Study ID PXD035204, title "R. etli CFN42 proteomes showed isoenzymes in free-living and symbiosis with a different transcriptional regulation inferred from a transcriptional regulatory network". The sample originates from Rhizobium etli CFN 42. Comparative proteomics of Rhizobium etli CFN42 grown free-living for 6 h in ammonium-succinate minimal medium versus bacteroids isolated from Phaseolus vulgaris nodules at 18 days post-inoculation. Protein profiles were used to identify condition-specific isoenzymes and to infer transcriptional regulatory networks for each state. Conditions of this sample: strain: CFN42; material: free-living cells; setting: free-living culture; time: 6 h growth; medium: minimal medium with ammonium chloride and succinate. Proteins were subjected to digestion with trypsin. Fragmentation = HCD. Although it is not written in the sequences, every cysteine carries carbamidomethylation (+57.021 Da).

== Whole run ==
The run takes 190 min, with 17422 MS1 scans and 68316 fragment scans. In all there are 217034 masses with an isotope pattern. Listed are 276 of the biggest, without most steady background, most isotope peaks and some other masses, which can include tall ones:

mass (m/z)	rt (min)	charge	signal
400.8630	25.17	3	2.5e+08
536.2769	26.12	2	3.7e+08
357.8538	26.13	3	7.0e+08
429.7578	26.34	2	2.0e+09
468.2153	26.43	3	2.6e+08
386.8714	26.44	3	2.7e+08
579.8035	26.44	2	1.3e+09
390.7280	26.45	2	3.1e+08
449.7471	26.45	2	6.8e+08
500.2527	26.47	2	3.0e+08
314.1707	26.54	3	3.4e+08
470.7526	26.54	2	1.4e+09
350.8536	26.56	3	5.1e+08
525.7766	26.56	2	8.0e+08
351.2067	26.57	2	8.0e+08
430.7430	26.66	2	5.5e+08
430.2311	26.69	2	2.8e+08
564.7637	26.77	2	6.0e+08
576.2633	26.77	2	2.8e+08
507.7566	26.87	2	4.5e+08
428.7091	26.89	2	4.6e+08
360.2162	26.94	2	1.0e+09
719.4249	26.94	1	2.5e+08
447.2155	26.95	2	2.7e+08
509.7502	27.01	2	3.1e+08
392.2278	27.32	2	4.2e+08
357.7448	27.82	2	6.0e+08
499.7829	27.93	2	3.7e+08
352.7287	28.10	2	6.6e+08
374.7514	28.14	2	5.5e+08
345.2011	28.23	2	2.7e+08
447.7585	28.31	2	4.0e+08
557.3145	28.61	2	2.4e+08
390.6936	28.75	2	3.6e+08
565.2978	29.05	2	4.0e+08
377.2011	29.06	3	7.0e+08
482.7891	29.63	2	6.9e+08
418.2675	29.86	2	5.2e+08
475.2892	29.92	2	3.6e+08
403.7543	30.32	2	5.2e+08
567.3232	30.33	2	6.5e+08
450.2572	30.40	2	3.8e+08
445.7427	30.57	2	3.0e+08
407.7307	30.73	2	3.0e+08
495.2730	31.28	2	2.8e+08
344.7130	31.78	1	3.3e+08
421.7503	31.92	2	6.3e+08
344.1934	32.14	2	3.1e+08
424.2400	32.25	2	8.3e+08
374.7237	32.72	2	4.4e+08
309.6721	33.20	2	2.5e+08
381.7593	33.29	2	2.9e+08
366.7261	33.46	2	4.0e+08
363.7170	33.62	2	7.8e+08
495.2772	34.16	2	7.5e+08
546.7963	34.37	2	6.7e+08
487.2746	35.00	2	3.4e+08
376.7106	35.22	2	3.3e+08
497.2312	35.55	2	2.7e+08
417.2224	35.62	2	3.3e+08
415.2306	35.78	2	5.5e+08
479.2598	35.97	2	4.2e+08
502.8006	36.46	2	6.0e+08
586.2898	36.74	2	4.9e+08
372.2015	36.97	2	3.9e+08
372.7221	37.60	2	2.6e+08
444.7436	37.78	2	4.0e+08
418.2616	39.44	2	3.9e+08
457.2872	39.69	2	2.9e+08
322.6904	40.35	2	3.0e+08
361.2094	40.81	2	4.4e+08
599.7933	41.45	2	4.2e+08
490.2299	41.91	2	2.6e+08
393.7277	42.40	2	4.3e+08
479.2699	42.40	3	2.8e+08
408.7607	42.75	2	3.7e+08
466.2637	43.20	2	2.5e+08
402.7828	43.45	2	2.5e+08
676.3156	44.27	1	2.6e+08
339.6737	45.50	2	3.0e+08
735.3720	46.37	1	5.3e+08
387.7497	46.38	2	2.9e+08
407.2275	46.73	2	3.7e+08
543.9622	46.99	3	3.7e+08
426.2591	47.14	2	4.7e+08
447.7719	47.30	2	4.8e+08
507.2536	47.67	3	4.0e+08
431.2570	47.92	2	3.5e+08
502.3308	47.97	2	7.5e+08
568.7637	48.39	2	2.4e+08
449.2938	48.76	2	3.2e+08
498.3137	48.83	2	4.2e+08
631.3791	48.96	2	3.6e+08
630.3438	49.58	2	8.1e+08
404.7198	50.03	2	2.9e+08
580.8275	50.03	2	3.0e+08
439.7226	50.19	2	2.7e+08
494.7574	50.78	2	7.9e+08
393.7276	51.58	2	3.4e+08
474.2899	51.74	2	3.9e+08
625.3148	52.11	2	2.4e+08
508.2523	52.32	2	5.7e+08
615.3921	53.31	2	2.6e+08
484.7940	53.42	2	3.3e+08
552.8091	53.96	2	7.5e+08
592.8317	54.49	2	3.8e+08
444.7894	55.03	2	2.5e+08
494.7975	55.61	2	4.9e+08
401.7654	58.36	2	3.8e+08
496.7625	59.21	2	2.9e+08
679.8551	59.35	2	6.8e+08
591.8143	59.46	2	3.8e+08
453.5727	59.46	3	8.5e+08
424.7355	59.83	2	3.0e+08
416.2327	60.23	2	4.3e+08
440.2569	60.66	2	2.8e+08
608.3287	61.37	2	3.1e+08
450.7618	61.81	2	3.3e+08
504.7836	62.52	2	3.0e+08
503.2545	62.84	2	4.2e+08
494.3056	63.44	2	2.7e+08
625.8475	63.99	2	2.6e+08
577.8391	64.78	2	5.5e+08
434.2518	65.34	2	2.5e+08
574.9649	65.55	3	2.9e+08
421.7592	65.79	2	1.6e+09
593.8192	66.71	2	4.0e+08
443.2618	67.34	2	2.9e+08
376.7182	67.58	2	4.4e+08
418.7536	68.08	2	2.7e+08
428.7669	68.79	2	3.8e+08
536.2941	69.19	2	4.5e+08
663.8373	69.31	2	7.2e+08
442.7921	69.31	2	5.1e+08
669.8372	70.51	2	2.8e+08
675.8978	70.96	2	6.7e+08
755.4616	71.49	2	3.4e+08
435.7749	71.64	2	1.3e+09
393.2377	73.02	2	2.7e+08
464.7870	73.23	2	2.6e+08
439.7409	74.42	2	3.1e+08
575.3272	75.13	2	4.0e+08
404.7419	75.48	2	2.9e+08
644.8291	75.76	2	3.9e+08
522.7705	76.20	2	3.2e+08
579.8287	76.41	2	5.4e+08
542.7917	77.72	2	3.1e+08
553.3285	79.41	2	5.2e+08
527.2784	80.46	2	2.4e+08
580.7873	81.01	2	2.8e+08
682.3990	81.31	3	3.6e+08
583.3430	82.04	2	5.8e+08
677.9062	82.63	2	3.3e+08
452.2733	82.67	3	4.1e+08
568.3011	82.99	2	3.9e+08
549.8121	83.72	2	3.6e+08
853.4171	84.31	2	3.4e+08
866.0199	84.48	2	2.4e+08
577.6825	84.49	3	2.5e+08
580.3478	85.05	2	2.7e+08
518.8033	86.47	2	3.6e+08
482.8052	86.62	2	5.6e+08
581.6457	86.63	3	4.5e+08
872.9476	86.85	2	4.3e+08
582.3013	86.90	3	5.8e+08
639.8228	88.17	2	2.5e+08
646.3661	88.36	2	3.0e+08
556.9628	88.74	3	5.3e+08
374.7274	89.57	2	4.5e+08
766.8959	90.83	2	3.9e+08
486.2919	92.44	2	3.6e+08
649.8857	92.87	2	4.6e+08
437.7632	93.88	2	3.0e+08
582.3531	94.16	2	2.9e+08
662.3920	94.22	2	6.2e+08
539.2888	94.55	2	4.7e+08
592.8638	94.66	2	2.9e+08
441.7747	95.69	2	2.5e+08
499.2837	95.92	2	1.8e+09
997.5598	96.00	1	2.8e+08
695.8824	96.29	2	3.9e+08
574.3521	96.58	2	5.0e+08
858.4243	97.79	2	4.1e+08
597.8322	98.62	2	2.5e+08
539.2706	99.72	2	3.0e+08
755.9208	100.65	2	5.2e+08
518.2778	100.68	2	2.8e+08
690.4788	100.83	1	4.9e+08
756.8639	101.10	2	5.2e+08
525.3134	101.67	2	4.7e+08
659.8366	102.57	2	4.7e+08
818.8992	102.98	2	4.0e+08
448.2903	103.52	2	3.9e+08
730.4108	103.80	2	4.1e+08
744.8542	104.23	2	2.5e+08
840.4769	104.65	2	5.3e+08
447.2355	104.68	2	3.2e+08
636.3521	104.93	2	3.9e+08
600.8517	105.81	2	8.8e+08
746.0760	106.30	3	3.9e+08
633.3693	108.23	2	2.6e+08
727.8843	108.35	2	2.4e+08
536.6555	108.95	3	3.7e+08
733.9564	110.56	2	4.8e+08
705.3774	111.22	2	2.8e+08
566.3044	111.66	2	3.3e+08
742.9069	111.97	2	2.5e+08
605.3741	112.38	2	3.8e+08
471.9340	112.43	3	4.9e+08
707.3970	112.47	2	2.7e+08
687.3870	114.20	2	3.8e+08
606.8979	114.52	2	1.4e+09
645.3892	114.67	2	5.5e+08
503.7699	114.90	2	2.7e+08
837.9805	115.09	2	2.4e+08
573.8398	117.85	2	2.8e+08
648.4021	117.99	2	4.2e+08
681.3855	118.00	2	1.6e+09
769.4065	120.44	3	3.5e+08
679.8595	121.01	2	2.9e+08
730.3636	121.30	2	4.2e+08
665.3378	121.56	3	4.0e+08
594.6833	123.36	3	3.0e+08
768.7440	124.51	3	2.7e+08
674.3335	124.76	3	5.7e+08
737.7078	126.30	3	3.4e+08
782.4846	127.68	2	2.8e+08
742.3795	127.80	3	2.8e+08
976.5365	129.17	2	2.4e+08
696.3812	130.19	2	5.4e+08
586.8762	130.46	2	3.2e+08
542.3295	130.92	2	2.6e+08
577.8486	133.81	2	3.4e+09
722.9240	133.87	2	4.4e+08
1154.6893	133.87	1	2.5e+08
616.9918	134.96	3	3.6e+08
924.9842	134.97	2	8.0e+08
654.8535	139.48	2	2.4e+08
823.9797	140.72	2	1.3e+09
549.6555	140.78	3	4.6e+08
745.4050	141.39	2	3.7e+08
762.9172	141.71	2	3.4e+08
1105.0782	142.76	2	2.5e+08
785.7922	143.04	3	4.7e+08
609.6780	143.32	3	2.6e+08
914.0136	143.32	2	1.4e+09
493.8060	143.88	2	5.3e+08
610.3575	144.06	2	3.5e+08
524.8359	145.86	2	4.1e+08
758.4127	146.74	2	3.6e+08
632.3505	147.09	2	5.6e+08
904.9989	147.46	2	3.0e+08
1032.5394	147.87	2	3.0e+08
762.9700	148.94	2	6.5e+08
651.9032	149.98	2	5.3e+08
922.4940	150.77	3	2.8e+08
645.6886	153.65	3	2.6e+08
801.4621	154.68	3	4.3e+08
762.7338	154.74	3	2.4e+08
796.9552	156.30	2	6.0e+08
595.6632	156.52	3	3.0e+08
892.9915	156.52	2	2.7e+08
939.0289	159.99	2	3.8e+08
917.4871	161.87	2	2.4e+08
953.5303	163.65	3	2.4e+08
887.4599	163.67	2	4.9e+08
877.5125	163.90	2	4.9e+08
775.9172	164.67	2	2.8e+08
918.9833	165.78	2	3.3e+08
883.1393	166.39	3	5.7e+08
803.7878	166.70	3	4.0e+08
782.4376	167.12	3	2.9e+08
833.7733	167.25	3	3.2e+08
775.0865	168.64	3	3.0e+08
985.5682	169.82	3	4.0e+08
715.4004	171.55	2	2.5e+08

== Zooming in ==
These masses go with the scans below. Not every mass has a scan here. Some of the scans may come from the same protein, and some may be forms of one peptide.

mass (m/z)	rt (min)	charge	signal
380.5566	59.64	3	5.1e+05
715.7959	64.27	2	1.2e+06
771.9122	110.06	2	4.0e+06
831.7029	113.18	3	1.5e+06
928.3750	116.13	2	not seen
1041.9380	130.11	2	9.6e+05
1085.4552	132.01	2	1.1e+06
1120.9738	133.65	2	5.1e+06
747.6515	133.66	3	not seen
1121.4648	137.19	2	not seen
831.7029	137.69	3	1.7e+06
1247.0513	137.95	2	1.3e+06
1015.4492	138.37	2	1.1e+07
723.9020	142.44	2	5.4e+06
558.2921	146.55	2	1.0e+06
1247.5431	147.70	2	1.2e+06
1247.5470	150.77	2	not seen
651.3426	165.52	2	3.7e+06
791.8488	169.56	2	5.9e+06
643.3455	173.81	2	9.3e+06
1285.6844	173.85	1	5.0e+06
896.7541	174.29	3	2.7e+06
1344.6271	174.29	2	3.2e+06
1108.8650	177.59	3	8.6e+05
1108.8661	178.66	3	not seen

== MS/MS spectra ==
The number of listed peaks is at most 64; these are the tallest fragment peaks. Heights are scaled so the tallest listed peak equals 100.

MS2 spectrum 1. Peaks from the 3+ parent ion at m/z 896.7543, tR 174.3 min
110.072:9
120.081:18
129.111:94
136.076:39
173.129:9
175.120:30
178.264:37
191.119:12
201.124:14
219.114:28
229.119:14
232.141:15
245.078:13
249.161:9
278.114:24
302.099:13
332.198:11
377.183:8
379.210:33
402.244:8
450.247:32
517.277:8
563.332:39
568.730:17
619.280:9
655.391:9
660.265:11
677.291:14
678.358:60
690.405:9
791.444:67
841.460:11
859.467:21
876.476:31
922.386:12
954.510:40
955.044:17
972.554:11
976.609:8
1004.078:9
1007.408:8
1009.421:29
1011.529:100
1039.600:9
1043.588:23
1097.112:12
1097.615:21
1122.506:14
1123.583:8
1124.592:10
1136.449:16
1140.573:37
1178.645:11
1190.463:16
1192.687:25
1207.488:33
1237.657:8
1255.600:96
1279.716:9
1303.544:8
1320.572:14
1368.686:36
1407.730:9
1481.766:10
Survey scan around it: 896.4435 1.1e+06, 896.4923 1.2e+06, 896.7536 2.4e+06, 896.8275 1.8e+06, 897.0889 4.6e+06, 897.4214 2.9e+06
Peak labels:
imm F	120.081
imm Y	136.076
y(1)	175.120
internal-LD-CO	201.124
internal-LD	229.119
internal-DE	245.078
b(2)	278.114
internal-DEG	302.099
b(3)	377.183
y(3)	379.210
y(4)	450.247
y(5)	563.332
b(6)-NH3	660.265
b(6)	677.291
y(6)	678.358
y(7)	791.444
y(8)	954.510
b(9)	1007.408
y(9)	1011.529
b(10)	1136.449
y(10)	1140.573
b(11)-NH3	1190.463
b(11)	1207.488
y(11)	1255.600
b(12)-NH3	1303.544
b(12)	1320.572
y(12)	1368.686
y(13)	1481.766
Ranking: {"YNVDNASDQEALLDEGYIDIAGFR": "50%", "YNVDNASDQEALLDEGYLDIAGFR": "50%"}

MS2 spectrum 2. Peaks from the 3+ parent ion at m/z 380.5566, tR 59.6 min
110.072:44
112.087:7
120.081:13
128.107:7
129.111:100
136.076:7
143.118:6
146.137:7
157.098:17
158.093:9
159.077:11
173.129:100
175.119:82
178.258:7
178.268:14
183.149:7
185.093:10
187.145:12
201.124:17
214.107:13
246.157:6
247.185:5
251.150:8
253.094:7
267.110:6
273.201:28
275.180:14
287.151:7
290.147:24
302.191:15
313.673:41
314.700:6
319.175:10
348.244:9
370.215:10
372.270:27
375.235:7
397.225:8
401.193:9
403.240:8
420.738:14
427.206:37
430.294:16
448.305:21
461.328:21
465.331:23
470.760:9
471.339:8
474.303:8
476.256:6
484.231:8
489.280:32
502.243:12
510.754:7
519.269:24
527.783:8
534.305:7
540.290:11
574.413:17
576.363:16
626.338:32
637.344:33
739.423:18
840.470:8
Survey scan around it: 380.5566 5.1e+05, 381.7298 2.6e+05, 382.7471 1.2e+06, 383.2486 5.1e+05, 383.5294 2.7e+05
Peak labels:
imm H	110.072
imm R-NH3	112.087
y(1)-NH3	158.093
a(2)	173.129
y(1)	175.119
b(2)	201.124
y(5)^2	313.673
y(6)^2	370.215
y(3)	375.235
y(7)^2	420.738
y(4)	489.280
y(5)	626.338
y(6)	739.423
y(7)	840.470
Ranking: {"SIVTLHNSIR": "50%", "SIVTLHNSLR": "50%"}

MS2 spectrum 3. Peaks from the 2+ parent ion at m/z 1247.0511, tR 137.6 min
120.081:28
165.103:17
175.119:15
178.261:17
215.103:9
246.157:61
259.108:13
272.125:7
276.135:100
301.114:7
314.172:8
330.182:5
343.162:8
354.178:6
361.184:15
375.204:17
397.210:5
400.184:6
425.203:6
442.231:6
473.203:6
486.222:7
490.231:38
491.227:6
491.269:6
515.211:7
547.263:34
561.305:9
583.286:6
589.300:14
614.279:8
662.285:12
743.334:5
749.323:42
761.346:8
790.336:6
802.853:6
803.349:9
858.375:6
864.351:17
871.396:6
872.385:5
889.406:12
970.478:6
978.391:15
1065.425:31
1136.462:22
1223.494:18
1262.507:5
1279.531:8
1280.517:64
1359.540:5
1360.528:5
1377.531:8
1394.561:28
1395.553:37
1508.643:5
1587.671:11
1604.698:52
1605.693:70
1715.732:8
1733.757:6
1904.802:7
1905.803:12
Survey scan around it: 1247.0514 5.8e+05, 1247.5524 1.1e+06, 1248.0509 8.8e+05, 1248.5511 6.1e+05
Peak labels:
imm F	120.081
y(1)	175.119
internal-VD	215.103
y(2)	246.157
b(2)-NH3	259.108
internal-DVG	272.125
b(2)	276.135
internal-GDQ	301.114
internal-VDV	314.172
internal-QVD	343.162
y(3)	361.184
b(3)	375.204
internal-VGDQ	400.184
internal-QVDV	442.231
b(4)-NH3	473.203
b(4)	490.231
y(4)	547.263
a(5)	561.305
b(5)	589.300
y(5)	662.285
b(7)-H2O	743.334
y(6)	749.323
b(7)	761.346
y(15)^2	802.853
y(15)^2 M+1	803.349
y(16)-NH3^2	858.375
y(7)	864.351
b(8)-H2O	871.396
b(8)-NH3	872.385
b(8)	889.406
y(8)	978.391
y(9)	1065.425
y(10)	1136.462
y(11)	1223.494
y(12)-H2O	1262.507
y(12)	1280.517
y(13)-NH3	1377.531
y(13)	1394.561
y(13) M+1	1395.553
y(15)-NH3	1587.671
y(15)	1604.698
y(15) M+1	1605.693
y(16)-NH3	1715.732
y(18)	1904.802
y(18) M+1	1905.803
Ranking: {"FQVDVGDQPLNGSASNDSDWDAR": "99%"}

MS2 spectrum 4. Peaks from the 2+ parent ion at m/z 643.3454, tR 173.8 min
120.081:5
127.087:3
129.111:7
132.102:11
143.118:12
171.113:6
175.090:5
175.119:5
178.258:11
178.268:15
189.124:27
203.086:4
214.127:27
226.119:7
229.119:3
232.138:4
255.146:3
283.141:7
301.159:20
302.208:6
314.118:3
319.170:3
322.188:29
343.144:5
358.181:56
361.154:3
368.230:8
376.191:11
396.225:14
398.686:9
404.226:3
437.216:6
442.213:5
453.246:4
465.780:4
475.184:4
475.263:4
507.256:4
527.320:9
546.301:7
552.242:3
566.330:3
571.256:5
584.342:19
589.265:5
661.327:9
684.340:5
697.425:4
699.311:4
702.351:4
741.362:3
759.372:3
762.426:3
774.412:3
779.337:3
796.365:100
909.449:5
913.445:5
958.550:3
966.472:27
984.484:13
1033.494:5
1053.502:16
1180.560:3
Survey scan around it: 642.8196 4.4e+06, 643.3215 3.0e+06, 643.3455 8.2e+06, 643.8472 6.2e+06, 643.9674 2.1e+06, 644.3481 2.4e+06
Peak labels:
y(1)	132.102
y(2)-H2O	171.113
a(2)	175.090
y(2)	189.124
b(2)	203.086
internal-PGA	226.119
internal-GPGA	283.141
y(3)	302.208
b(4)-H2O	343.144
b(4)	361.154
internal-PGALG	396.225
b(5)-H2O	442.213
y(6)	527.320
b(6)-H2O	571.256
y(7)	584.342
b(6)	589.265
b(7)-H2O	684.340
y(8)	697.425
b(7)	702.351
b(8)-H2O	741.362
b(8)	759.372
b(10)	913.445
b(11)-H2O	966.472
b(11)	984.484
Ranking: {"AMGTVEIGPGALGL": "99%"}

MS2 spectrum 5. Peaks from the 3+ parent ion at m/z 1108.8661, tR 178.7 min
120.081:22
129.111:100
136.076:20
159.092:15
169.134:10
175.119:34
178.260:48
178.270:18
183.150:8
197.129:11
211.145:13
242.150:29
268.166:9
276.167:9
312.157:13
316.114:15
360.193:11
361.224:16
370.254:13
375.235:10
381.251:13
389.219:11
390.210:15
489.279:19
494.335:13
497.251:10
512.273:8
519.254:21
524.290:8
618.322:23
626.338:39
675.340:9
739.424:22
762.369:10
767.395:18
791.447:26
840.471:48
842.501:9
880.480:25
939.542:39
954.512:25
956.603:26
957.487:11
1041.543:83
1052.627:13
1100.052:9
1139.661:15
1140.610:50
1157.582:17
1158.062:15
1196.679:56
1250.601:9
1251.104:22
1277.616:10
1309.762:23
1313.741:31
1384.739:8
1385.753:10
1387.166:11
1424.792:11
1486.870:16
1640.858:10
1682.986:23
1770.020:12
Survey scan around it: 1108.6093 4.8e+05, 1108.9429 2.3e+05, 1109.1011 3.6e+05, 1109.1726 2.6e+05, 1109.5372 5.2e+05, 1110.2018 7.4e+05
Peak labels:
imm F	120.081
imm Y	136.076
imm W	159.092
y(1)	175.119
b(3)	242.150
a(4)	361.224
y(3)	375.235
b(4)	389.219
y(4)	489.279
y(5)	626.338
y(6)	739.424
y(7)	840.471
y(8)	939.542
y(18)^2	957.487
y(9)	1052.627
y(21)^2	1100.052
y(10)	1139.661
y(11)	1196.679
y(23)^2	1250.601
y(23)^2 M+1	1251.104
y(12)	1309.762
y(25)^2	1387.166
y(13)	1424.792
y(15)	1640.858
Ranking: {"AGLFYSWWDDGLSGETDDIGSIVTLHNSIR": "60%", "AGLFYSWWDDGLSGETDDIGSIVTLHNSLR": "35%"}

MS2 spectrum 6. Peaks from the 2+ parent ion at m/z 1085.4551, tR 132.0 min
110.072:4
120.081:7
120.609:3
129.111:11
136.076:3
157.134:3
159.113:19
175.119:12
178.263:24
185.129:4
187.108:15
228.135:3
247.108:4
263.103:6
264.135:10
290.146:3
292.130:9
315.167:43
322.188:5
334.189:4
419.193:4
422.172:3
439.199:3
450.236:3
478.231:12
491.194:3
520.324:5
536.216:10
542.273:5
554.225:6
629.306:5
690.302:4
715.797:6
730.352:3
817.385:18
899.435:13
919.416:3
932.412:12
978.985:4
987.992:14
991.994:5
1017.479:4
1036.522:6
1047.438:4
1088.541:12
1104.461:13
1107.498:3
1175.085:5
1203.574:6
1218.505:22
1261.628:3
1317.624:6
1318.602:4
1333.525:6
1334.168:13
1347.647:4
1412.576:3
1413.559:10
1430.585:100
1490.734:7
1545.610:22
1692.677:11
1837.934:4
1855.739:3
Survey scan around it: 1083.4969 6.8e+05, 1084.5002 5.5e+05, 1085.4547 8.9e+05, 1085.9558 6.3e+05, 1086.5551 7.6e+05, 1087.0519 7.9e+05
Peak labels:
imm F	120.081
imm Y	136.076
a(2)	159.113
y(1)	175.119
b(2)	187.108
internal-VQ	228.135
internal-FD	263.103
internal-QY-CO	264.135
internal-QY	292.130
b(3)	315.167
y(2)	322.188
internal-QYF	439.199
a(4)	450.236
b(4)	478.231
y(4)	542.273
internal-QYFD	554.225
y(5)	629.306
y(13)^2	715.797
y(6)	730.352
y(7)	817.385
y(8)	932.412
y(9)	1047.438
y(10)	1104.461
y(11)	1218.505
y(12)	1333.525
y(13)-H2O	1412.576
y(13)-NH3	1413.559
y(13)	1430.585
y(14)	1545.610
y(15)	1692.677
y(16)	1855.739
Ranking: {"SVQYFDPDNGDDSTSGYFR": "99%"}

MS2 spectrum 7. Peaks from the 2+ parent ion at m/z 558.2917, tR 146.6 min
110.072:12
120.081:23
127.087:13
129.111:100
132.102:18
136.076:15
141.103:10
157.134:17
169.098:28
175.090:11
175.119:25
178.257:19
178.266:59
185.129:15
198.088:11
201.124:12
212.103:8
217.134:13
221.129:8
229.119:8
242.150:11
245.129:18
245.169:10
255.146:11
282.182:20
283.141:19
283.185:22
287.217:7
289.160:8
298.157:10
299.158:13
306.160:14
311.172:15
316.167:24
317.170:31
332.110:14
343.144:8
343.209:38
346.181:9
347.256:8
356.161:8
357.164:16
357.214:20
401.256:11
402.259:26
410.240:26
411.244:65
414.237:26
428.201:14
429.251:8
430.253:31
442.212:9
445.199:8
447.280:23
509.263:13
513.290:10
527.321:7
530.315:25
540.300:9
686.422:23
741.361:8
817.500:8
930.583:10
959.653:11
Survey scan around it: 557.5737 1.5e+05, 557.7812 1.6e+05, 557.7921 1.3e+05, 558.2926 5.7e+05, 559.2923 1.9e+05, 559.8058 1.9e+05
Against scan 4, the neutral mass is about 170.11 Da lighter. The peaks in common include that scan's y(1). Moved by the same mass: that scan's y(6) to 357.214 (y(4) here), y(7) to 414.237 (y(5) here), y(8) to 527.321 (y(6) here).
Peak labels:
y(1)	132.102
a(2)	175.090
y(2)-H2O	185.129
y(3)-H2O	242.150
b(4)-H2O	343.144
y(4)	357.214
y(5)	414.237
b(5)-H2O	442.212
y(6)	527.321
b(8)-H2O	741.361
Ranking: {"AMGTVEIGPGAL": "90%"}

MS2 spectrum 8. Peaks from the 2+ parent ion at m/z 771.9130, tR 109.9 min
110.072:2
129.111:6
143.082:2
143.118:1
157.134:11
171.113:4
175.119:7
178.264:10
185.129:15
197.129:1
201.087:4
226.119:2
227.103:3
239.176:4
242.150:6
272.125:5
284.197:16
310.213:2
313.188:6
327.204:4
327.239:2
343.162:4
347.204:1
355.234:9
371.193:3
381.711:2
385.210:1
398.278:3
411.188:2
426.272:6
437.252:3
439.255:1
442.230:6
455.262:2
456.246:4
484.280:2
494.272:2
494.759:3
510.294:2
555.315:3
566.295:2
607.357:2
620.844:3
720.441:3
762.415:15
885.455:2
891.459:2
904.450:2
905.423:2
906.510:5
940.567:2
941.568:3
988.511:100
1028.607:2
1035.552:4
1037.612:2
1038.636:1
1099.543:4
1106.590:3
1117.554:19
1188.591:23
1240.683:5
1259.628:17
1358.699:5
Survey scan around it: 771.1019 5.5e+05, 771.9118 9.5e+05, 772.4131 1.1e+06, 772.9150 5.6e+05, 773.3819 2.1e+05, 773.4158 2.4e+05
Peak labels:
internal-AA	143.082
internal-VA-CO	143.118
a(2)	157.134
internal-VA	171.113
y(1)	175.119
b(2)	185.129
internal-PV	197.129
internal-AE	201.087
internal-EP	227.103
internal-VAA	242.150
internal-AAE	272.125
b(3)	284.197
a(4)	327.239
b(4)	355.234
internal-VAAE	371.193
a(5)	398.278
b(5)	426.272
y(3)	437.252
y(8)^2	494.759
b(6)	555.315
y(4)	566.295
y(6)	762.415
y(7)	891.459
y(8)	988.511
y(9)-H2O	1099.543
y(9)	1117.554
y(10)	1188.591
y(11)	1259.628
y(12)	1358.699
Ranking: {"AIVAAEPEPVEYVR": "99%"}

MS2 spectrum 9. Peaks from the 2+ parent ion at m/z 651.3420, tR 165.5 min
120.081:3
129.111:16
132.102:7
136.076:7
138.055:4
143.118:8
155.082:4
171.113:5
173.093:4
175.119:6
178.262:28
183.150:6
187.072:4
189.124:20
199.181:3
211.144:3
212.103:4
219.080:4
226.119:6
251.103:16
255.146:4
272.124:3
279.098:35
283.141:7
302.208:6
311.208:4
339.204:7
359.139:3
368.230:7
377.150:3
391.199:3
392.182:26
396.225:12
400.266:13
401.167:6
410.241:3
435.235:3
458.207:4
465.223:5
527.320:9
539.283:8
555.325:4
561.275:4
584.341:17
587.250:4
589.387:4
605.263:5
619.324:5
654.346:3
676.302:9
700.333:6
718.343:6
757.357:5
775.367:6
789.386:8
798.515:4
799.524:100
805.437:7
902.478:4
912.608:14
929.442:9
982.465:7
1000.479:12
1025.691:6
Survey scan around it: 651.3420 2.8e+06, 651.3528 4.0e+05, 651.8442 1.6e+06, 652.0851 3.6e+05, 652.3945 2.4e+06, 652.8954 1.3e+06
Compared with scan 4, this peptide measures about 15.99 Da heavier. The peaks in common include that scan's y(1), y(2), y(3), y(6) and y(7). Shifted by that mass: scan 4's b(2) to 219.080, b(4) to 377.150, b(6) to 605.263, b(7) to 718.343, b(8) to 775.367.
Peak labels:
y(1)	132.102
b(2)-CH4SO	155.082
y(2)-H2O	171.113
y(2)	189.124
b(3)-CH4SO	212.103
b(2)	219.080
internal-PGA	226.119
internal-GPGA	283.141
y(3)	302.208
internal-PGAL	339.204
b(4)-H2O	359.139
b(4)	377.150
internal-PGALG	396.225
b(5)-H2O	458.207
y(6)	527.320
y(7)	584.341
b(6)-H2O	587.250
b(6)	605.263
b(7)-CH4SO	654.346
b(7)-H2O	700.333
b(7)	718.343
b(8)-H2O	757.357
b(8)	775.367
b(10)	929.442
b(11)-H2O	982.465
b(11)	1000.479
Ranking: {"AM(ox)GTVEIGPGALGL": "99%"}

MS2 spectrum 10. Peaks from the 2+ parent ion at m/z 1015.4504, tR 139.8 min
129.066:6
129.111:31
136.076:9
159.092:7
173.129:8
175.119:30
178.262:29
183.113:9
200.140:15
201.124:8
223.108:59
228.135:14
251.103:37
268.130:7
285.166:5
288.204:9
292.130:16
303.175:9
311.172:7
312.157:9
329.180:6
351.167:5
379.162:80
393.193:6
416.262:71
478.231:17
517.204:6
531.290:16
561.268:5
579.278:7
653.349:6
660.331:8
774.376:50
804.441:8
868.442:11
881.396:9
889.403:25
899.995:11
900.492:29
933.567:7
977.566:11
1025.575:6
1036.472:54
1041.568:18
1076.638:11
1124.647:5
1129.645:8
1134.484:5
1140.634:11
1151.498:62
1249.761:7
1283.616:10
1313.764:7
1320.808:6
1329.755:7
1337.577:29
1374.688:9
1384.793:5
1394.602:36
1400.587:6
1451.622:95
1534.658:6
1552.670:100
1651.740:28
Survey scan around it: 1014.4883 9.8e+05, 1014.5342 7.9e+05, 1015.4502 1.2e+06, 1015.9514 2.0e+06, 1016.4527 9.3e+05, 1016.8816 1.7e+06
Peak labels:
internal-GA	129.066
imm Y	136.076
imm W	159.092
internal-VT-CO	173.129
y(1)	175.119
internal-VT-H2O	183.113
internal-QV-CO	200.140
internal-VT	201.124
a(2)	223.108
internal-QV	228.135
b(2)	251.103
y(2)	288.204
internal-YQ	292.130
a(3)	351.167
b(3)	379.162
y(4)	416.262
b(4)	478.231
y(5)	531.290
b(5)-H2O	561.268
b(5)	579.278
y(6)	660.331
y(7)	774.376
y(16)-H2O^2	881.396
y(8)	889.403
y(9)	1036.472
y(10)	1151.498
y(11)	1337.577
y(12)	1394.602
y(13)	1451.622
y(14)-H2O	1534.658
y(14)	1552.670
y(15)	1651.740
Ranking: {"SYQVTGGWDFDNEDGAIR": "99%"}

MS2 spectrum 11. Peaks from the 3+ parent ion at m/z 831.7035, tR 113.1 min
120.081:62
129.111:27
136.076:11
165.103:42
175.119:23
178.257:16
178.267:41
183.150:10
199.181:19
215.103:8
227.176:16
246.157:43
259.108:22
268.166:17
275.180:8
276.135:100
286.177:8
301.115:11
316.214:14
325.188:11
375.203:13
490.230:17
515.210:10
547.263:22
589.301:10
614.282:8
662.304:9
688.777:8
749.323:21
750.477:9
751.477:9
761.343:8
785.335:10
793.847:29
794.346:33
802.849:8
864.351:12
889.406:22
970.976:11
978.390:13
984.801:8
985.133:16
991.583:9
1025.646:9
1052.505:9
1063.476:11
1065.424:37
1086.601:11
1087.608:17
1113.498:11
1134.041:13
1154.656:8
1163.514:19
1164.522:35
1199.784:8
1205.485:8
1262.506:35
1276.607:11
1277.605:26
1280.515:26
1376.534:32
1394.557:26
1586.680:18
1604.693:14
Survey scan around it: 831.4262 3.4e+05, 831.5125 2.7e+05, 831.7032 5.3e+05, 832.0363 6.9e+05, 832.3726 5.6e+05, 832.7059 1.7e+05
The same neutral mass as scan 3, in a different charge state, but 24 min earlier. Shared peaks include that scan's y(6), y(7), y(8), y(9), y(12), y(13), y(15) and y(15)^2.
Peak labels:
imm F	120.081
y(1)	175.119
internal-VD	215.103
y(2)	246.157
b(2)-NH3	259.108
b(2)	276.135
internal-GDQ	301.115
internal-PLN	325.188
b(3)	375.203
b(4)	490.230
y(4)	547.263
b(5)	589.301
y(13)-H2O^2	688.777
y(6)	749.323
b(7)	761.343
y(15)-H2O^2	793.847
y(15)-H2O^2 M+1	794.346
y(15)^2	802.849
y(7)	864.351
b(8)	889.406
y(8)	978.390
y(9)	1065.424
y(22)-H2O^2	1164.522
y(11)-H2O	1205.485
y(12)-H2O	1262.506
y(12)	1280.515
y(13)	1394.557
y(15)-H2O	1586.680
y(15)	1604.693
Ranking: {"FQVDVGDQPLNGSASNDSDWDAR": "99%"}

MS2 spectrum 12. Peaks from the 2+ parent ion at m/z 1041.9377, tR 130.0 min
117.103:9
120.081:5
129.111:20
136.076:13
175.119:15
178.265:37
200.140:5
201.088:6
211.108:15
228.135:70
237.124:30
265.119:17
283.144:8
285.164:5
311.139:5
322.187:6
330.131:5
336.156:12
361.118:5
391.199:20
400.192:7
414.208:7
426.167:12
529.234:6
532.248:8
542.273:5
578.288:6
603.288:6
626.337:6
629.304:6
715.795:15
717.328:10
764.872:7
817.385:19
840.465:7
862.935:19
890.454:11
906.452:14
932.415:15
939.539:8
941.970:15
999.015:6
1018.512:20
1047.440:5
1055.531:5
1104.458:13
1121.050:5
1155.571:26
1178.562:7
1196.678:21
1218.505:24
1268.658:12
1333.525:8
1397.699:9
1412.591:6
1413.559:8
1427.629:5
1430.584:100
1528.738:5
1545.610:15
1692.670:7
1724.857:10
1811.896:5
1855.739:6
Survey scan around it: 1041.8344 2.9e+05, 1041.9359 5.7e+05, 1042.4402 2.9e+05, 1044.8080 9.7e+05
Compared with scan 6, the neutral mass is about 87.03 Da lighter. Shared peaks include scan 6's y(10), y(11), y(12), y(13), y(13)^2, y(14), y(15) and y(16). Moved by the same mass: that scan's b(3) to 228.135 (b(2) here), b(4) to 391.199 (b(3) here).
Peak labels:
imm F	120.081
imm Y	136.076
y(1)	175.119
a(2)	200.140
b(2)-NH3	211.108
b(2)	228.135
internal-YF-CO	283.144
internal-YF	311.139
y(2)	322.187
b(3)	391.199
internal-YFD	426.167
y(4)	542.273
y(5)	629.304
y(13)^2	715.795
y(7)	817.385
y(8)	932.415
y(9)	1047.440
y(10)	1104.458
y(11)	1218.505
y(12)	1333.525
y(13)-NH3	1413.559
y(13)	1430.584
y(14)	1545.610
y(15)	1692.670
y(16)	1855.739
Ranking: {"VQYFDPDNGDDSTSGYFR": "99%"}

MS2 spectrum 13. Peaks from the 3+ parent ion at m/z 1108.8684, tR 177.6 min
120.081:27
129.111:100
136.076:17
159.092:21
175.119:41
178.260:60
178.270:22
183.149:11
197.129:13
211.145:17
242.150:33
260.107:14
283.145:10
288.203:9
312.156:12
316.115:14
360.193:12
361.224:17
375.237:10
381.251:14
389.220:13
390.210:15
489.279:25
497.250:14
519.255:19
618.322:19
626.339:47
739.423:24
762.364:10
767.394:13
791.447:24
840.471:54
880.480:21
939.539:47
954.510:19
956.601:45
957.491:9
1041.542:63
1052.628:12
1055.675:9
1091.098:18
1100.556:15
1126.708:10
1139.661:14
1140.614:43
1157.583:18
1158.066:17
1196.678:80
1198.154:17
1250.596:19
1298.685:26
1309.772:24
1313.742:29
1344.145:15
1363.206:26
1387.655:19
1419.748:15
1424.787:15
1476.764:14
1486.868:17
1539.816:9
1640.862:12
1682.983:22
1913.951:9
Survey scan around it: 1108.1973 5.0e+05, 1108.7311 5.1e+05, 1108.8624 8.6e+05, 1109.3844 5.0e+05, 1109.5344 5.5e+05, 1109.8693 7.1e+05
Peak labels:
imm F	120.081
imm Y	136.076
imm W	159.092
y(1)	175.119
b(3)	242.150
y(2)	288.203
a(4)	361.224
y(3)	375.237
b(4)	389.220
y(4)	489.279
y(5)	626.339
y(6)	739.423
y(7)	840.471
y(8)	939.539
y(18)^2	957.491
y(9)	1052.628
y(10)	1139.661
y(11)	1196.678
y(23)^2	1250.596
y(12)	1309.772
y(13)	1424.787
y(14)	1539.816
y(15)	1640.862
y(18)	1913.951
Ranking: {"AGLFYSWWDDGLSGETDDIGSIVTLHNSIR": "60%", "AGLFYSWWDDGLSGETDDIGSIVTLHNSLR": "35%"}

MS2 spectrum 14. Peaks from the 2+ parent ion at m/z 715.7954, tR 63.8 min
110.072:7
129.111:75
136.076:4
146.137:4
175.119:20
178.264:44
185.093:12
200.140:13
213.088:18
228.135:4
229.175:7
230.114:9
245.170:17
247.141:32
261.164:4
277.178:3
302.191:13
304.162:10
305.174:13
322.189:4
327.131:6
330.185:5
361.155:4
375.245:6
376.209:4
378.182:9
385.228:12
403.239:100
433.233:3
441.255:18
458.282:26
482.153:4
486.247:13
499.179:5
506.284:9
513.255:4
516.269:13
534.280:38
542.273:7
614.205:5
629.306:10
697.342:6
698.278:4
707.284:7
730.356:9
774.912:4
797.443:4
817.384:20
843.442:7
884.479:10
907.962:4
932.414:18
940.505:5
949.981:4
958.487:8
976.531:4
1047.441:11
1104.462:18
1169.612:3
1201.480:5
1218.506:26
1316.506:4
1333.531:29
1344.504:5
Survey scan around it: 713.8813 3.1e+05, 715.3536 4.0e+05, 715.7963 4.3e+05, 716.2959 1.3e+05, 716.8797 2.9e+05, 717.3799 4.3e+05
Relative to scan 12, this peptide measures about 652.28 Da lighter. The peaks in common include that scan's y(4), y(5), y(7), y(8), y(9), y(10), y(11) and y(12).
Peak labels:
imm Y	136.076
y(1)	175.119
a(2)	185.093
b(2)	213.088
y(2)	322.189
b(3)	327.131
b(5)-NH3	482.153
b(5)	499.179
y(4)	542.273
b(6)	614.205
y(5)	629.306
precursor-NH3^2	707.284
y(6)	730.356
y(7)	817.384
y(8)	932.414
y(9)	1047.441
y(10)	1104.462
y(11)-NH3	1201.480
y(11)	1218.506
y(12)-NH3	1316.506
y(12)	1333.531
Ranking: {"PDNGDDSTSGYFR": "99%"}

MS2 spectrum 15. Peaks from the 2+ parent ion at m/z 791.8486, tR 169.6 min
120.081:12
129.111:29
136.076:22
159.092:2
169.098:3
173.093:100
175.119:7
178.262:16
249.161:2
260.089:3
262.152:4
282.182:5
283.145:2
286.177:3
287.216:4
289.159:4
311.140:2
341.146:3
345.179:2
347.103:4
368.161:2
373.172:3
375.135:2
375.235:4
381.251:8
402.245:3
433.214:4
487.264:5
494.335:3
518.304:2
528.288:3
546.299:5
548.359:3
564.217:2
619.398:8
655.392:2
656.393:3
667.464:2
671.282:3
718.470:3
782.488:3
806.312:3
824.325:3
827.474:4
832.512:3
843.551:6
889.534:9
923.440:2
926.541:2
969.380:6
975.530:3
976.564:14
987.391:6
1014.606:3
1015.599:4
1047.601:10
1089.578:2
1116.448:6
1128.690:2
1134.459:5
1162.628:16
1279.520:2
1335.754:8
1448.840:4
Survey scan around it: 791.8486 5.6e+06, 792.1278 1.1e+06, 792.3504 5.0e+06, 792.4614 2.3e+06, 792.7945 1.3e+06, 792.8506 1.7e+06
Peak labels:
imm F	120.081
imm Y	136.076
y(2)	173.093
y(3)	286.177
internal-CDA	347.103
internal-GYF	368.161
b(3)	375.135
b(8)-H2O	806.312
b(8)	824.325
b(9)-H2O	969.380
b(9)	987.391
b(10)-H2O	1116.448
b(10)	1134.459
b(11)-H2O	1279.520
Ranking: {"VCDAYGTGYFYIPG": "90%"}

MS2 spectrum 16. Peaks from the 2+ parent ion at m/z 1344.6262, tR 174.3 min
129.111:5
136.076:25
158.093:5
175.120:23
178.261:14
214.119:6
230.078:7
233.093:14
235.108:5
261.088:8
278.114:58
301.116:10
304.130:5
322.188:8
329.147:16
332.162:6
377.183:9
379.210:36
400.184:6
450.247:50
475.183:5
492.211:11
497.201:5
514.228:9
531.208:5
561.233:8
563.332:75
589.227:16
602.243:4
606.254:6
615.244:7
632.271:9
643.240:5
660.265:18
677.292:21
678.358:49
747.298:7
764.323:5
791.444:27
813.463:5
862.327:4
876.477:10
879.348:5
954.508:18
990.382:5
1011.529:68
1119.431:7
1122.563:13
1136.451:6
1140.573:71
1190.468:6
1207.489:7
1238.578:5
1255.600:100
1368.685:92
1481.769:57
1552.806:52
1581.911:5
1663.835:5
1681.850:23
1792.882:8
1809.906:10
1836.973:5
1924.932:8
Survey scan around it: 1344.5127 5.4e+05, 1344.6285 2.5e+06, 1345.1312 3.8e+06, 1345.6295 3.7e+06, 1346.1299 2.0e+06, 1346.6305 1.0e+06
Peak labels:
imm Y	136.076
y(1)-NH3	158.093
y(1)	175.120
internal-NV	214.119
internal-DN	230.078
b(2)-NH3	261.088
b(2)	278.114
internal-DNA	301.116
y(2)	322.188
internal-NVD	329.147
b(3)	377.183
y(3)	379.210
internal-VDNA	400.184
y(4)	450.247
b(4)-NH3	475.183
b(4)	492.211
y(5)	563.332
b(5)-NH3	589.227
b(5)	606.254
b(6)-NH3	660.265
b(6)	677.292
y(6)	678.358
b(7)-NH3	747.298
b(7)	764.323
y(7)	791.444
b(8)-NH3	862.327
b(8)	879.348
y(8)	954.508
b(9)-NH3	990.382
y(9)	1011.529
b(10)-NH3	1119.431
y(10)-H2O	1122.563
b(10)	1136.451
y(10)	1140.573
b(11)-NH3	1190.468
b(11)	1207.489
y(11)-NH3	1238.578
y(11)	1255.600
y(12)	1368.685
y(13)	1481.769
y(14)	1552.806
y(15)-H2O	1663.835
y(15)	1681.850
y(16)-NH3	1792.882
y(16)	1809.906
y(17)	1924.932
Ranking: {"YNVDNASDQEALLDEGYIDIAGFR": "50%", "YNVDNASDQEALLDEGYLDIAGFR": "50%"}

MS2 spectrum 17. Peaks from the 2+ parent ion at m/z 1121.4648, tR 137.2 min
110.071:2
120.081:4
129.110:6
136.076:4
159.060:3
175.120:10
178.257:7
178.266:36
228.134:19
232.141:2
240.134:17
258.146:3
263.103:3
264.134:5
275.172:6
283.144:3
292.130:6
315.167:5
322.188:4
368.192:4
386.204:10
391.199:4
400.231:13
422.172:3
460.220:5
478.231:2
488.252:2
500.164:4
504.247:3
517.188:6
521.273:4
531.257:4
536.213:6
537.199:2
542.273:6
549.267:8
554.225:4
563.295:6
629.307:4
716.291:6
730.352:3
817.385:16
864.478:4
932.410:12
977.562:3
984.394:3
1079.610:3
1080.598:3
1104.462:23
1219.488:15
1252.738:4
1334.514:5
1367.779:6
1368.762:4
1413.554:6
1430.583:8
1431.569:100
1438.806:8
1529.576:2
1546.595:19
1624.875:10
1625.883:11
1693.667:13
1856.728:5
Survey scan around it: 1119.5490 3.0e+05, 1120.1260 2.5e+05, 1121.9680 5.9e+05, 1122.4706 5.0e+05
Against scan 6, the neutral mass is about 72.02 Da heavier. Recurring here: that scan's y(1), y(2), y(4), y(5), y(6), y(7), y(8) and y(10).
Peak labels:
imm F	120.081
imm Y	136.076
y(1)	175.120
internal-VQ	228.134
b(3)-H2O	240.134
b(3)	258.146
internal-FD	263.103
internal-QY-CO	264.134
internal-QY	292.130
internal-SVQ	315.167
y(2)	322.188
b(4)-H2O	368.192
b(4)	386.204
internal-VQY	391.199
internal-SVQY	478.231
internal-PDN(deam)GD	500.164
a(5)	521.273
b(5)-H2O	531.257
y(4)	542.273
b(5)	549.267
internal-QYFD	554.225
y(5)	629.307
y(13)^2	716.291
y(6)	730.352
y(7)	817.385
y(8)	932.410
y(10)	1104.462
y(11)	1219.488
y(12)	1334.514
y(13)-H2O	1413.554
y(13)	1431.569
y(14)-NH3	1529.576
y(14)	1546.595
y(15)	1693.667
y(16)	1856.728
Ranking: {"ASVQYFDPDN(deam)GDDSTSGYFR": "99%"}

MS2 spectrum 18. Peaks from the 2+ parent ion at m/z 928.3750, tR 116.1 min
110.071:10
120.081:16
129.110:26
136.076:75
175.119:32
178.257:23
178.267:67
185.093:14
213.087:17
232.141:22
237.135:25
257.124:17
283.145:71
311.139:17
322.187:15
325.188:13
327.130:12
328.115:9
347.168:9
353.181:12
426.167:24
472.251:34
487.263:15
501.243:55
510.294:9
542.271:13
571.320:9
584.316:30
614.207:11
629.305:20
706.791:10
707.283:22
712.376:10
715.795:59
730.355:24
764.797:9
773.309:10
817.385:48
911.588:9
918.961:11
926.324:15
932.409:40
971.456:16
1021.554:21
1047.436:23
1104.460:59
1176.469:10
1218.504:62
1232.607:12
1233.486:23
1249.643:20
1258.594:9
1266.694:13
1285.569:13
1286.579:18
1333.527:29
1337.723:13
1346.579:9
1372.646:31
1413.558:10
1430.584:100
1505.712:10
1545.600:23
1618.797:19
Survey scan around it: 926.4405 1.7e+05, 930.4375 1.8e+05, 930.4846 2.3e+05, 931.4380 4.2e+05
Compared with scan 12, this peptide measures about 227.13 Da lighter. The peaks in common include scan 12's y(8), y(9), y(10), y(11), y(12), y(13), y(13)^2 and y(14).
Peak labels:
imm F	120.081
imm Y	136.076
y(1)	175.119
internal-DP-CO	185.093
internal-DP	213.087
a(2)	283.145
b(2)	311.139
y(2)	322.187
internal-PDN	327.130
internal-DPD	328.115
b(3)	426.167
y(4)	542.271
internal-PDNGDD	614.207
y(5)	629.305
y(13)-H2O^2	706.791
y(13)-NH3^2	707.283
y(13)^2	715.795
y(6)	730.355
y(14)-NH3^2	764.797
y(14)^2	773.309
y(7)	817.385
y(8)	932.409
y(9)	1047.436
y(10)	1104.460
y(11)	1218.504
y(12)	1333.527
y(13)-NH3	1413.558
y(13)	1430.584
y(14)	1545.600
Ranking: {"YFDPDNGDDSTSGYFR": "99%"}

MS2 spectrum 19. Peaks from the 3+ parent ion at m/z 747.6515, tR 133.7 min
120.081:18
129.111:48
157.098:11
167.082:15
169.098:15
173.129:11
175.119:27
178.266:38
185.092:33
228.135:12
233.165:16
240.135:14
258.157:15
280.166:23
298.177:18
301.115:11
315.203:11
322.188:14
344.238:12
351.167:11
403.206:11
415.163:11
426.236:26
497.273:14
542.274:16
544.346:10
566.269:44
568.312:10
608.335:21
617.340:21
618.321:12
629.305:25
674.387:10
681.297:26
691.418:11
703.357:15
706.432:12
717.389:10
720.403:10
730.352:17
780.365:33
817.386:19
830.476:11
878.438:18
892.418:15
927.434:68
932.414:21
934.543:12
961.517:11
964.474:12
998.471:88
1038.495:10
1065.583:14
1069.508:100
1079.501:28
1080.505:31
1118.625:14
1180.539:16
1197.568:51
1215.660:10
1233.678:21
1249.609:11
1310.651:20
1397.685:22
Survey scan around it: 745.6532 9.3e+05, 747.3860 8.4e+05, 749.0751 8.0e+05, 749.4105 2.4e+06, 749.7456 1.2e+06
Compared with scan 17, the neutral mass is about 0.98 Da lighter. The peaks in common include that scan's y(1), y(2), y(4), y(5), y(6), y(7) and y(8).
Peak labels:
imm F	120.081
y(1)	175.119
b(3)-H2O	240.135
y(2)	322.188
y(4)	542.274
y(5)	629.305
y(6)	730.352
y(7)	817.386
y(8)	932.414
Ranking: {"ASVQYFDPDNGDDSTSGYFR": "90%"}
Likely also present: ENGIDDEGDLIFR [z=2] - b(3) 301.115, y(6) 720.403, y(8) 964.474, y(9) 1079.501, y(11) 1249.609

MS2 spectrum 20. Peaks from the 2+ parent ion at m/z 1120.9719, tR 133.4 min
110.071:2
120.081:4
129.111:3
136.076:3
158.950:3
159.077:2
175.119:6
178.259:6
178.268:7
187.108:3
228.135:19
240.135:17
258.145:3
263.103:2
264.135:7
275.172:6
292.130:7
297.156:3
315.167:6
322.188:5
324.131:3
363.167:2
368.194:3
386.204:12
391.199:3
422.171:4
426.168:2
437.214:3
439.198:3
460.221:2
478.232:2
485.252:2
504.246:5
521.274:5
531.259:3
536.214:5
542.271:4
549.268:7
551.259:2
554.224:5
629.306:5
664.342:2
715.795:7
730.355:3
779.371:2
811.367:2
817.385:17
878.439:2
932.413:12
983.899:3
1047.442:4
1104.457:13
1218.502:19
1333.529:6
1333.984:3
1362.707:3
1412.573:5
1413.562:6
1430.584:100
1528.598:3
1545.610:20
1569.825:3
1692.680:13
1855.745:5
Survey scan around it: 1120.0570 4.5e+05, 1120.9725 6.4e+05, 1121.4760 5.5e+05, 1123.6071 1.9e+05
Same neutral mass as scan 19, at another charge and at about the same time. Shared peaks include that scan's y(1), y(2), y(4), y(5), y(6), y(7) and y(8).
Peak labels:
imm F	120.081
imm Y	136.076
b(2)	159.077
y(1)	175.119
internal-SV	187.108
internal-VQ	228.135
b(3)-H2O	240.135
b(3)	258.145
internal-FD	263.103
internal-QY-CO	264.135
internal-QY	292.130
internal-SVQ-H2O	297.156
internal-SVQ	315.167
y(2)	322.188
b(4)-H2O	368.194
b(4)	386.204
internal-VQY	391.199
internal-YFD	426.168
internal-QYF	439.198
internal-SVQY	478.232
y(3)	485.252
a(5)	521.274
b(5)-H2O	531.259
y(4)	542.271
b(5)	549.268
internal-QYFD	554.224
y(5)	629.306
y(13)^2	715.795
y(6)	730.355
b(7)	811.367
y(7)	817.385
y(8)	932.413
y(17)-NH3^2	983.899
y(9)	1047.442
y(10)	1104.457
y(11)	1218.502
y(12)	1333.529
y(13)-H2O	1412.573
y(13)-NH3	1413.562
y(13)	1430.584
y(14)-NH3	1528.598
y(14)	1545.610
y(15)	1692.680
y(16)	1855.745
Ranking: {"ASVQYFDPDNGDDSTSGYFR": "99%"}

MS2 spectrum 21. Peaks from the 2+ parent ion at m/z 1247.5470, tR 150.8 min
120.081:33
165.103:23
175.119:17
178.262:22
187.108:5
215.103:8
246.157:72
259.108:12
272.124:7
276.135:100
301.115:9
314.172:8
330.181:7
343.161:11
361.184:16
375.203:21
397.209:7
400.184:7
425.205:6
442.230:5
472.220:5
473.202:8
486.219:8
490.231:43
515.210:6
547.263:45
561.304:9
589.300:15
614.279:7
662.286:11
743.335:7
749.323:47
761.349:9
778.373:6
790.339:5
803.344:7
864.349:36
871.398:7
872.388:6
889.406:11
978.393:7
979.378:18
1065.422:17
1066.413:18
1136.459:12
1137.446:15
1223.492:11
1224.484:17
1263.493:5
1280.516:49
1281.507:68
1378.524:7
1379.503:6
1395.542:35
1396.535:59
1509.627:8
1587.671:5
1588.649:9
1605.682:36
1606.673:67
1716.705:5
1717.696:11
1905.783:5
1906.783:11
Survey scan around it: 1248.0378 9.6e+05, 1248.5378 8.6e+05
Compared with scan 11, the neutral mass is about 0.99 Da heavier. Recurring here: that scan's b(5), b(7), b(8), y(1), y(2), y(4), y(6) and y(7). Shifted by that mass: that scan's y(8) to 979.378, y(9) to 1066.413, y(12) to 1281.507, y(13) to 1395.542, y(15) to 1605.682.
Peak labels:
imm F	120.081
y(1)	175.119
internal-VD-CO	187.108
internal-VD	215.103
y(2)	246.157
b(2)-NH3	259.108
internal-DVG	272.124
b(2)	276.135
internal-GDQ	301.115
internal-VDV	314.172
internal-QVD	343.161
y(3)	361.184
b(3)	375.203
internal-VGDQ	400.184
internal-QVDV	442.230
b(4)-H2O	472.220
b(4)-NH3	473.202
b(4)	490.231
y(4)	547.263
a(5)	561.304
b(5)	589.300
y(5)	662.286
b(7)-H2O	743.335
y(6)	749.323
b(7)	761.349
y(15)^2	803.344
y(7)	864.349
b(8)-H2O	871.398
b(8)-NH3	872.388
b(8)	889.406
y(8)	979.378
y(9)	1066.413
y(10)	1137.446
y(11)	1224.484
y(12)-H2O	1263.493
y(12)	1281.507
y(13)-NH3	1378.524
y(13)	1395.542
y(13) M+1	1396.535
y(15)-H2O	1587.671
y(15)-NH3	1588.649
y(15)	1605.682
y(15) M+1	1606.673
y(16)-NH3	1716.705
y(18)	1905.783
y(18) M+1	1906.783
Ranking: {"FQVDVGDQPLNGSASN(deam)DSDWDAR": "90%", "FQVDVGDQPLN(deam)GSASNDSDWDAR": "5%"}

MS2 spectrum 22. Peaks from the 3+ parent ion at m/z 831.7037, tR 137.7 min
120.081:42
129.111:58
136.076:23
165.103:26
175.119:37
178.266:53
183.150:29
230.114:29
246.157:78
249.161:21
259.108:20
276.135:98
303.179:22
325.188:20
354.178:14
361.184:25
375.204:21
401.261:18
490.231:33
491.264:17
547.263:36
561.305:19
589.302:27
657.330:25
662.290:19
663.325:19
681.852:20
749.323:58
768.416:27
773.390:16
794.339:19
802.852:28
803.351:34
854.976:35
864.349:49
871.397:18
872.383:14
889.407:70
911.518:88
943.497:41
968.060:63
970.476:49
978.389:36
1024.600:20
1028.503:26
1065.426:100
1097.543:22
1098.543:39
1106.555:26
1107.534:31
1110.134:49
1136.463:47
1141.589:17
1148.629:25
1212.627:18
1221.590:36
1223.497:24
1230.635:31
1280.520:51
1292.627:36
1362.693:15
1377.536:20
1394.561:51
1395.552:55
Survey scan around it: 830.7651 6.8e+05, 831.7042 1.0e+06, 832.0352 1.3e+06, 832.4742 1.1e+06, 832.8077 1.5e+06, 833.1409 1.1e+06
Same precursor as scan 11, but 25 min later. The peaks in common include scan 11's y(4), y(6), y(7), y(8), y(9), y(12), y(13) and y(15)^2.
Peak labels:
imm F	120.081
y(1)	175.119
y(2)	246.157
b(2)-NH3	259.108
b(2)	276.135
internal-PLN	325.188
y(3)	361.184
b(3)	375.204
b(4)	490.231
y(4)	547.263
a(5)	561.305
b(5)	589.302
y(5)	662.290
y(6)	749.323
y(15)-NH3^2	794.339
y(15)^2	802.852
y(15)^2 M+1	803.351
y(7)	864.349
b(8)-H2O	871.397
b(8)-NH3	872.383
b(8)	889.407
y(8)	978.389
y(9)	1065.426
y(10)	1136.463
y(11)	1223.497
y(12)	1280.520
y(13)-NH3	1377.536
y(13)	1394.561
Ranking: {"FQVDVGDQPLNGSASNDSDWDAR": "99%"}

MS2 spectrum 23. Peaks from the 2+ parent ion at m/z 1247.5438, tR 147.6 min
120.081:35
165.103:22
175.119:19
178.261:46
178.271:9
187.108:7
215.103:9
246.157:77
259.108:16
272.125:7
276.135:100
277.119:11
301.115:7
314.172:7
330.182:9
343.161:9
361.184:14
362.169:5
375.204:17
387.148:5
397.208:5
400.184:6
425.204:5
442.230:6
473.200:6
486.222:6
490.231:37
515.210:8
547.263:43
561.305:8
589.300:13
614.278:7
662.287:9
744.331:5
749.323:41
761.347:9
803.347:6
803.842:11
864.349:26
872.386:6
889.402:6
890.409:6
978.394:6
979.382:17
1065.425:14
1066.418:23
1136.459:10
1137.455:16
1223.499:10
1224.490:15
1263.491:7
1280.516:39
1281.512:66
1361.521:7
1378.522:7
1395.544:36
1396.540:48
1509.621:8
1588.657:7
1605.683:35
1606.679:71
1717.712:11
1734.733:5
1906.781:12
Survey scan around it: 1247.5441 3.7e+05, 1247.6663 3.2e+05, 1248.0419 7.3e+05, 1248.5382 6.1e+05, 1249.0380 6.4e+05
Same precursor as scan 21, but 3 min earlier. A modification may sit on another residue here, which would move the fragments between the two sites. Recurring here: that scan's y(3), y(4), y(5), y(6), y(7), y(13), y(15) and y(15)^2.
Peak labels:
imm F	120.081
y(1)	175.119
internal-VD-CO	187.108
internal-VD	215.103
y(2)	246.157
b(2)-NH3	259.108
internal-DVG	272.125
b(2)	276.135
internal-GDQ	301.115
internal-VDV	314.172
internal-QVD	343.161
y(3)	361.184
b(3)	375.204
internal-VGDQ	400.184
internal-QVDV	442.230
b(4)-NH3	473.200
b(4)	490.231
y(4)	547.263
a(5)	561.305
b(5)	589.300
y(5)	662.287
y(6)	749.323
b(7)	761.347
y(15)^2	803.347
y(15)^2 M+1	803.842
y(7)	864.349
b(8)-NH3	872.386
b(8)	889.402
b(8) M+1	890.409
y(8)	978.394
y(9)	1065.425
y(10)	1136.459
y(11)	1223.499
y(12)-NH3	1263.491
y(12)	1280.516
y(13)-NH3	1378.522
y(13)	1395.544
y(13) M+1	1396.540
y(15)-NH3	1588.657
y(15)	1605.683
Ranking: {"FQVDVGDQPLN(deam)GSASNDSDWDAR": "75%", "FQVDVGDQPLNGSASN(deam)DSDWDAR": "20%"}

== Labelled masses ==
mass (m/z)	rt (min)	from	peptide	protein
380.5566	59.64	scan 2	SIVTLHNSIR (I or L uncertain)	a variant or close relative of ropAch1
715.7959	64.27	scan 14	PDNGDDSTSGYFR	a variant or close relative of ropAch1
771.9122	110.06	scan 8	AIVAAEPEPVEYVR	ropAch1
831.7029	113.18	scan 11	FQVDVGDQPLNGSASNDSDWDAR	ropAch1
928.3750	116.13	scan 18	YFDPDNGDDSTSGYFR	a variant or close relative of ropAch1
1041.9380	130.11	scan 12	VQYFDPDNGDDSTSGYFR	a variant or close relative of ropAch1
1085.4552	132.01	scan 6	SVQYFDPDNGDDSTSGYFR	a variant or close relative of ropAch1
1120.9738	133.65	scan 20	ASVQYFDPDNGDDSTSGYFR	a variant or close relative of ropAch1
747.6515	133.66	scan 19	ASVQYFDPDNGDDSTSGYFR	a variant or close relative of ropAch1
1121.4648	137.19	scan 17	ASVQYFDPDN(deam)GDDSTSGYFR	a variant or close relative of ropAch1
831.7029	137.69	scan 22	FQVDVGDQPLNGSASNDSDWDAR	ropAch1
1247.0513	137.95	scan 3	FQVDVGDQPLNGSASNDSDWDAR	ropAch1
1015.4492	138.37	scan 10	SYQVTGGWDFDNEDGAIR	a variant or close relative of ropAch1
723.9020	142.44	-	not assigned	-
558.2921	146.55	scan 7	AMGTVEIGPGAL	a variant or close relative of ropAch1
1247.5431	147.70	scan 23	FQVDVGDQPLN(deam)GSASNDSDWDAR (site uncertain)	ropAch1
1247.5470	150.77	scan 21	FQVDVGDQPLNGSASN(deam)DSDWDAR (site uncertain)	ropAch1
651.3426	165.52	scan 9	AM(ox)GTVEIGPGALGL	a variant or close relative of ropAch1
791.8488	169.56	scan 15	VCDAYGTGYFYIPG	ropAch1
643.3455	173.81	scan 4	AMGTVEIGPGALGL	a variant or close relative of ropAch1
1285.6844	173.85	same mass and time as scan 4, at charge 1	AMGTVEIGPGALGL	a variant or close relative of ropAch1
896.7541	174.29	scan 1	YNVDNASDQEALLDEGYIDIAGFR (I or L uncertain)	a variant or close relative of ropAch1
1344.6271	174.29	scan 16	YNVDNASDQEALLDEGYIDIAGFR (I or L uncertain)	a variant or close relative of ropAch1
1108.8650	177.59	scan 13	AGLFYSWWDDGLSGETDDIGSIVTLHNSIR (I or L uncertain)	a variant or close relative of ropAch1
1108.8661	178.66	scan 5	AGLFYSWWDDGLSGETDDIGSIVTLHNSIR (I or L uncertain)	a variant or close relative of ropAch1

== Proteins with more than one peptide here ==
- Scans 1, 2, 3, 4, 5, 6, 7, 8, 9, 10, 11, 12, 13, 14, 15, 16, 17, 18, 19, 20, 21, 22 and 23: 14 peptides of Porin (ropAch1, Q2KAI4) or of its close relatives.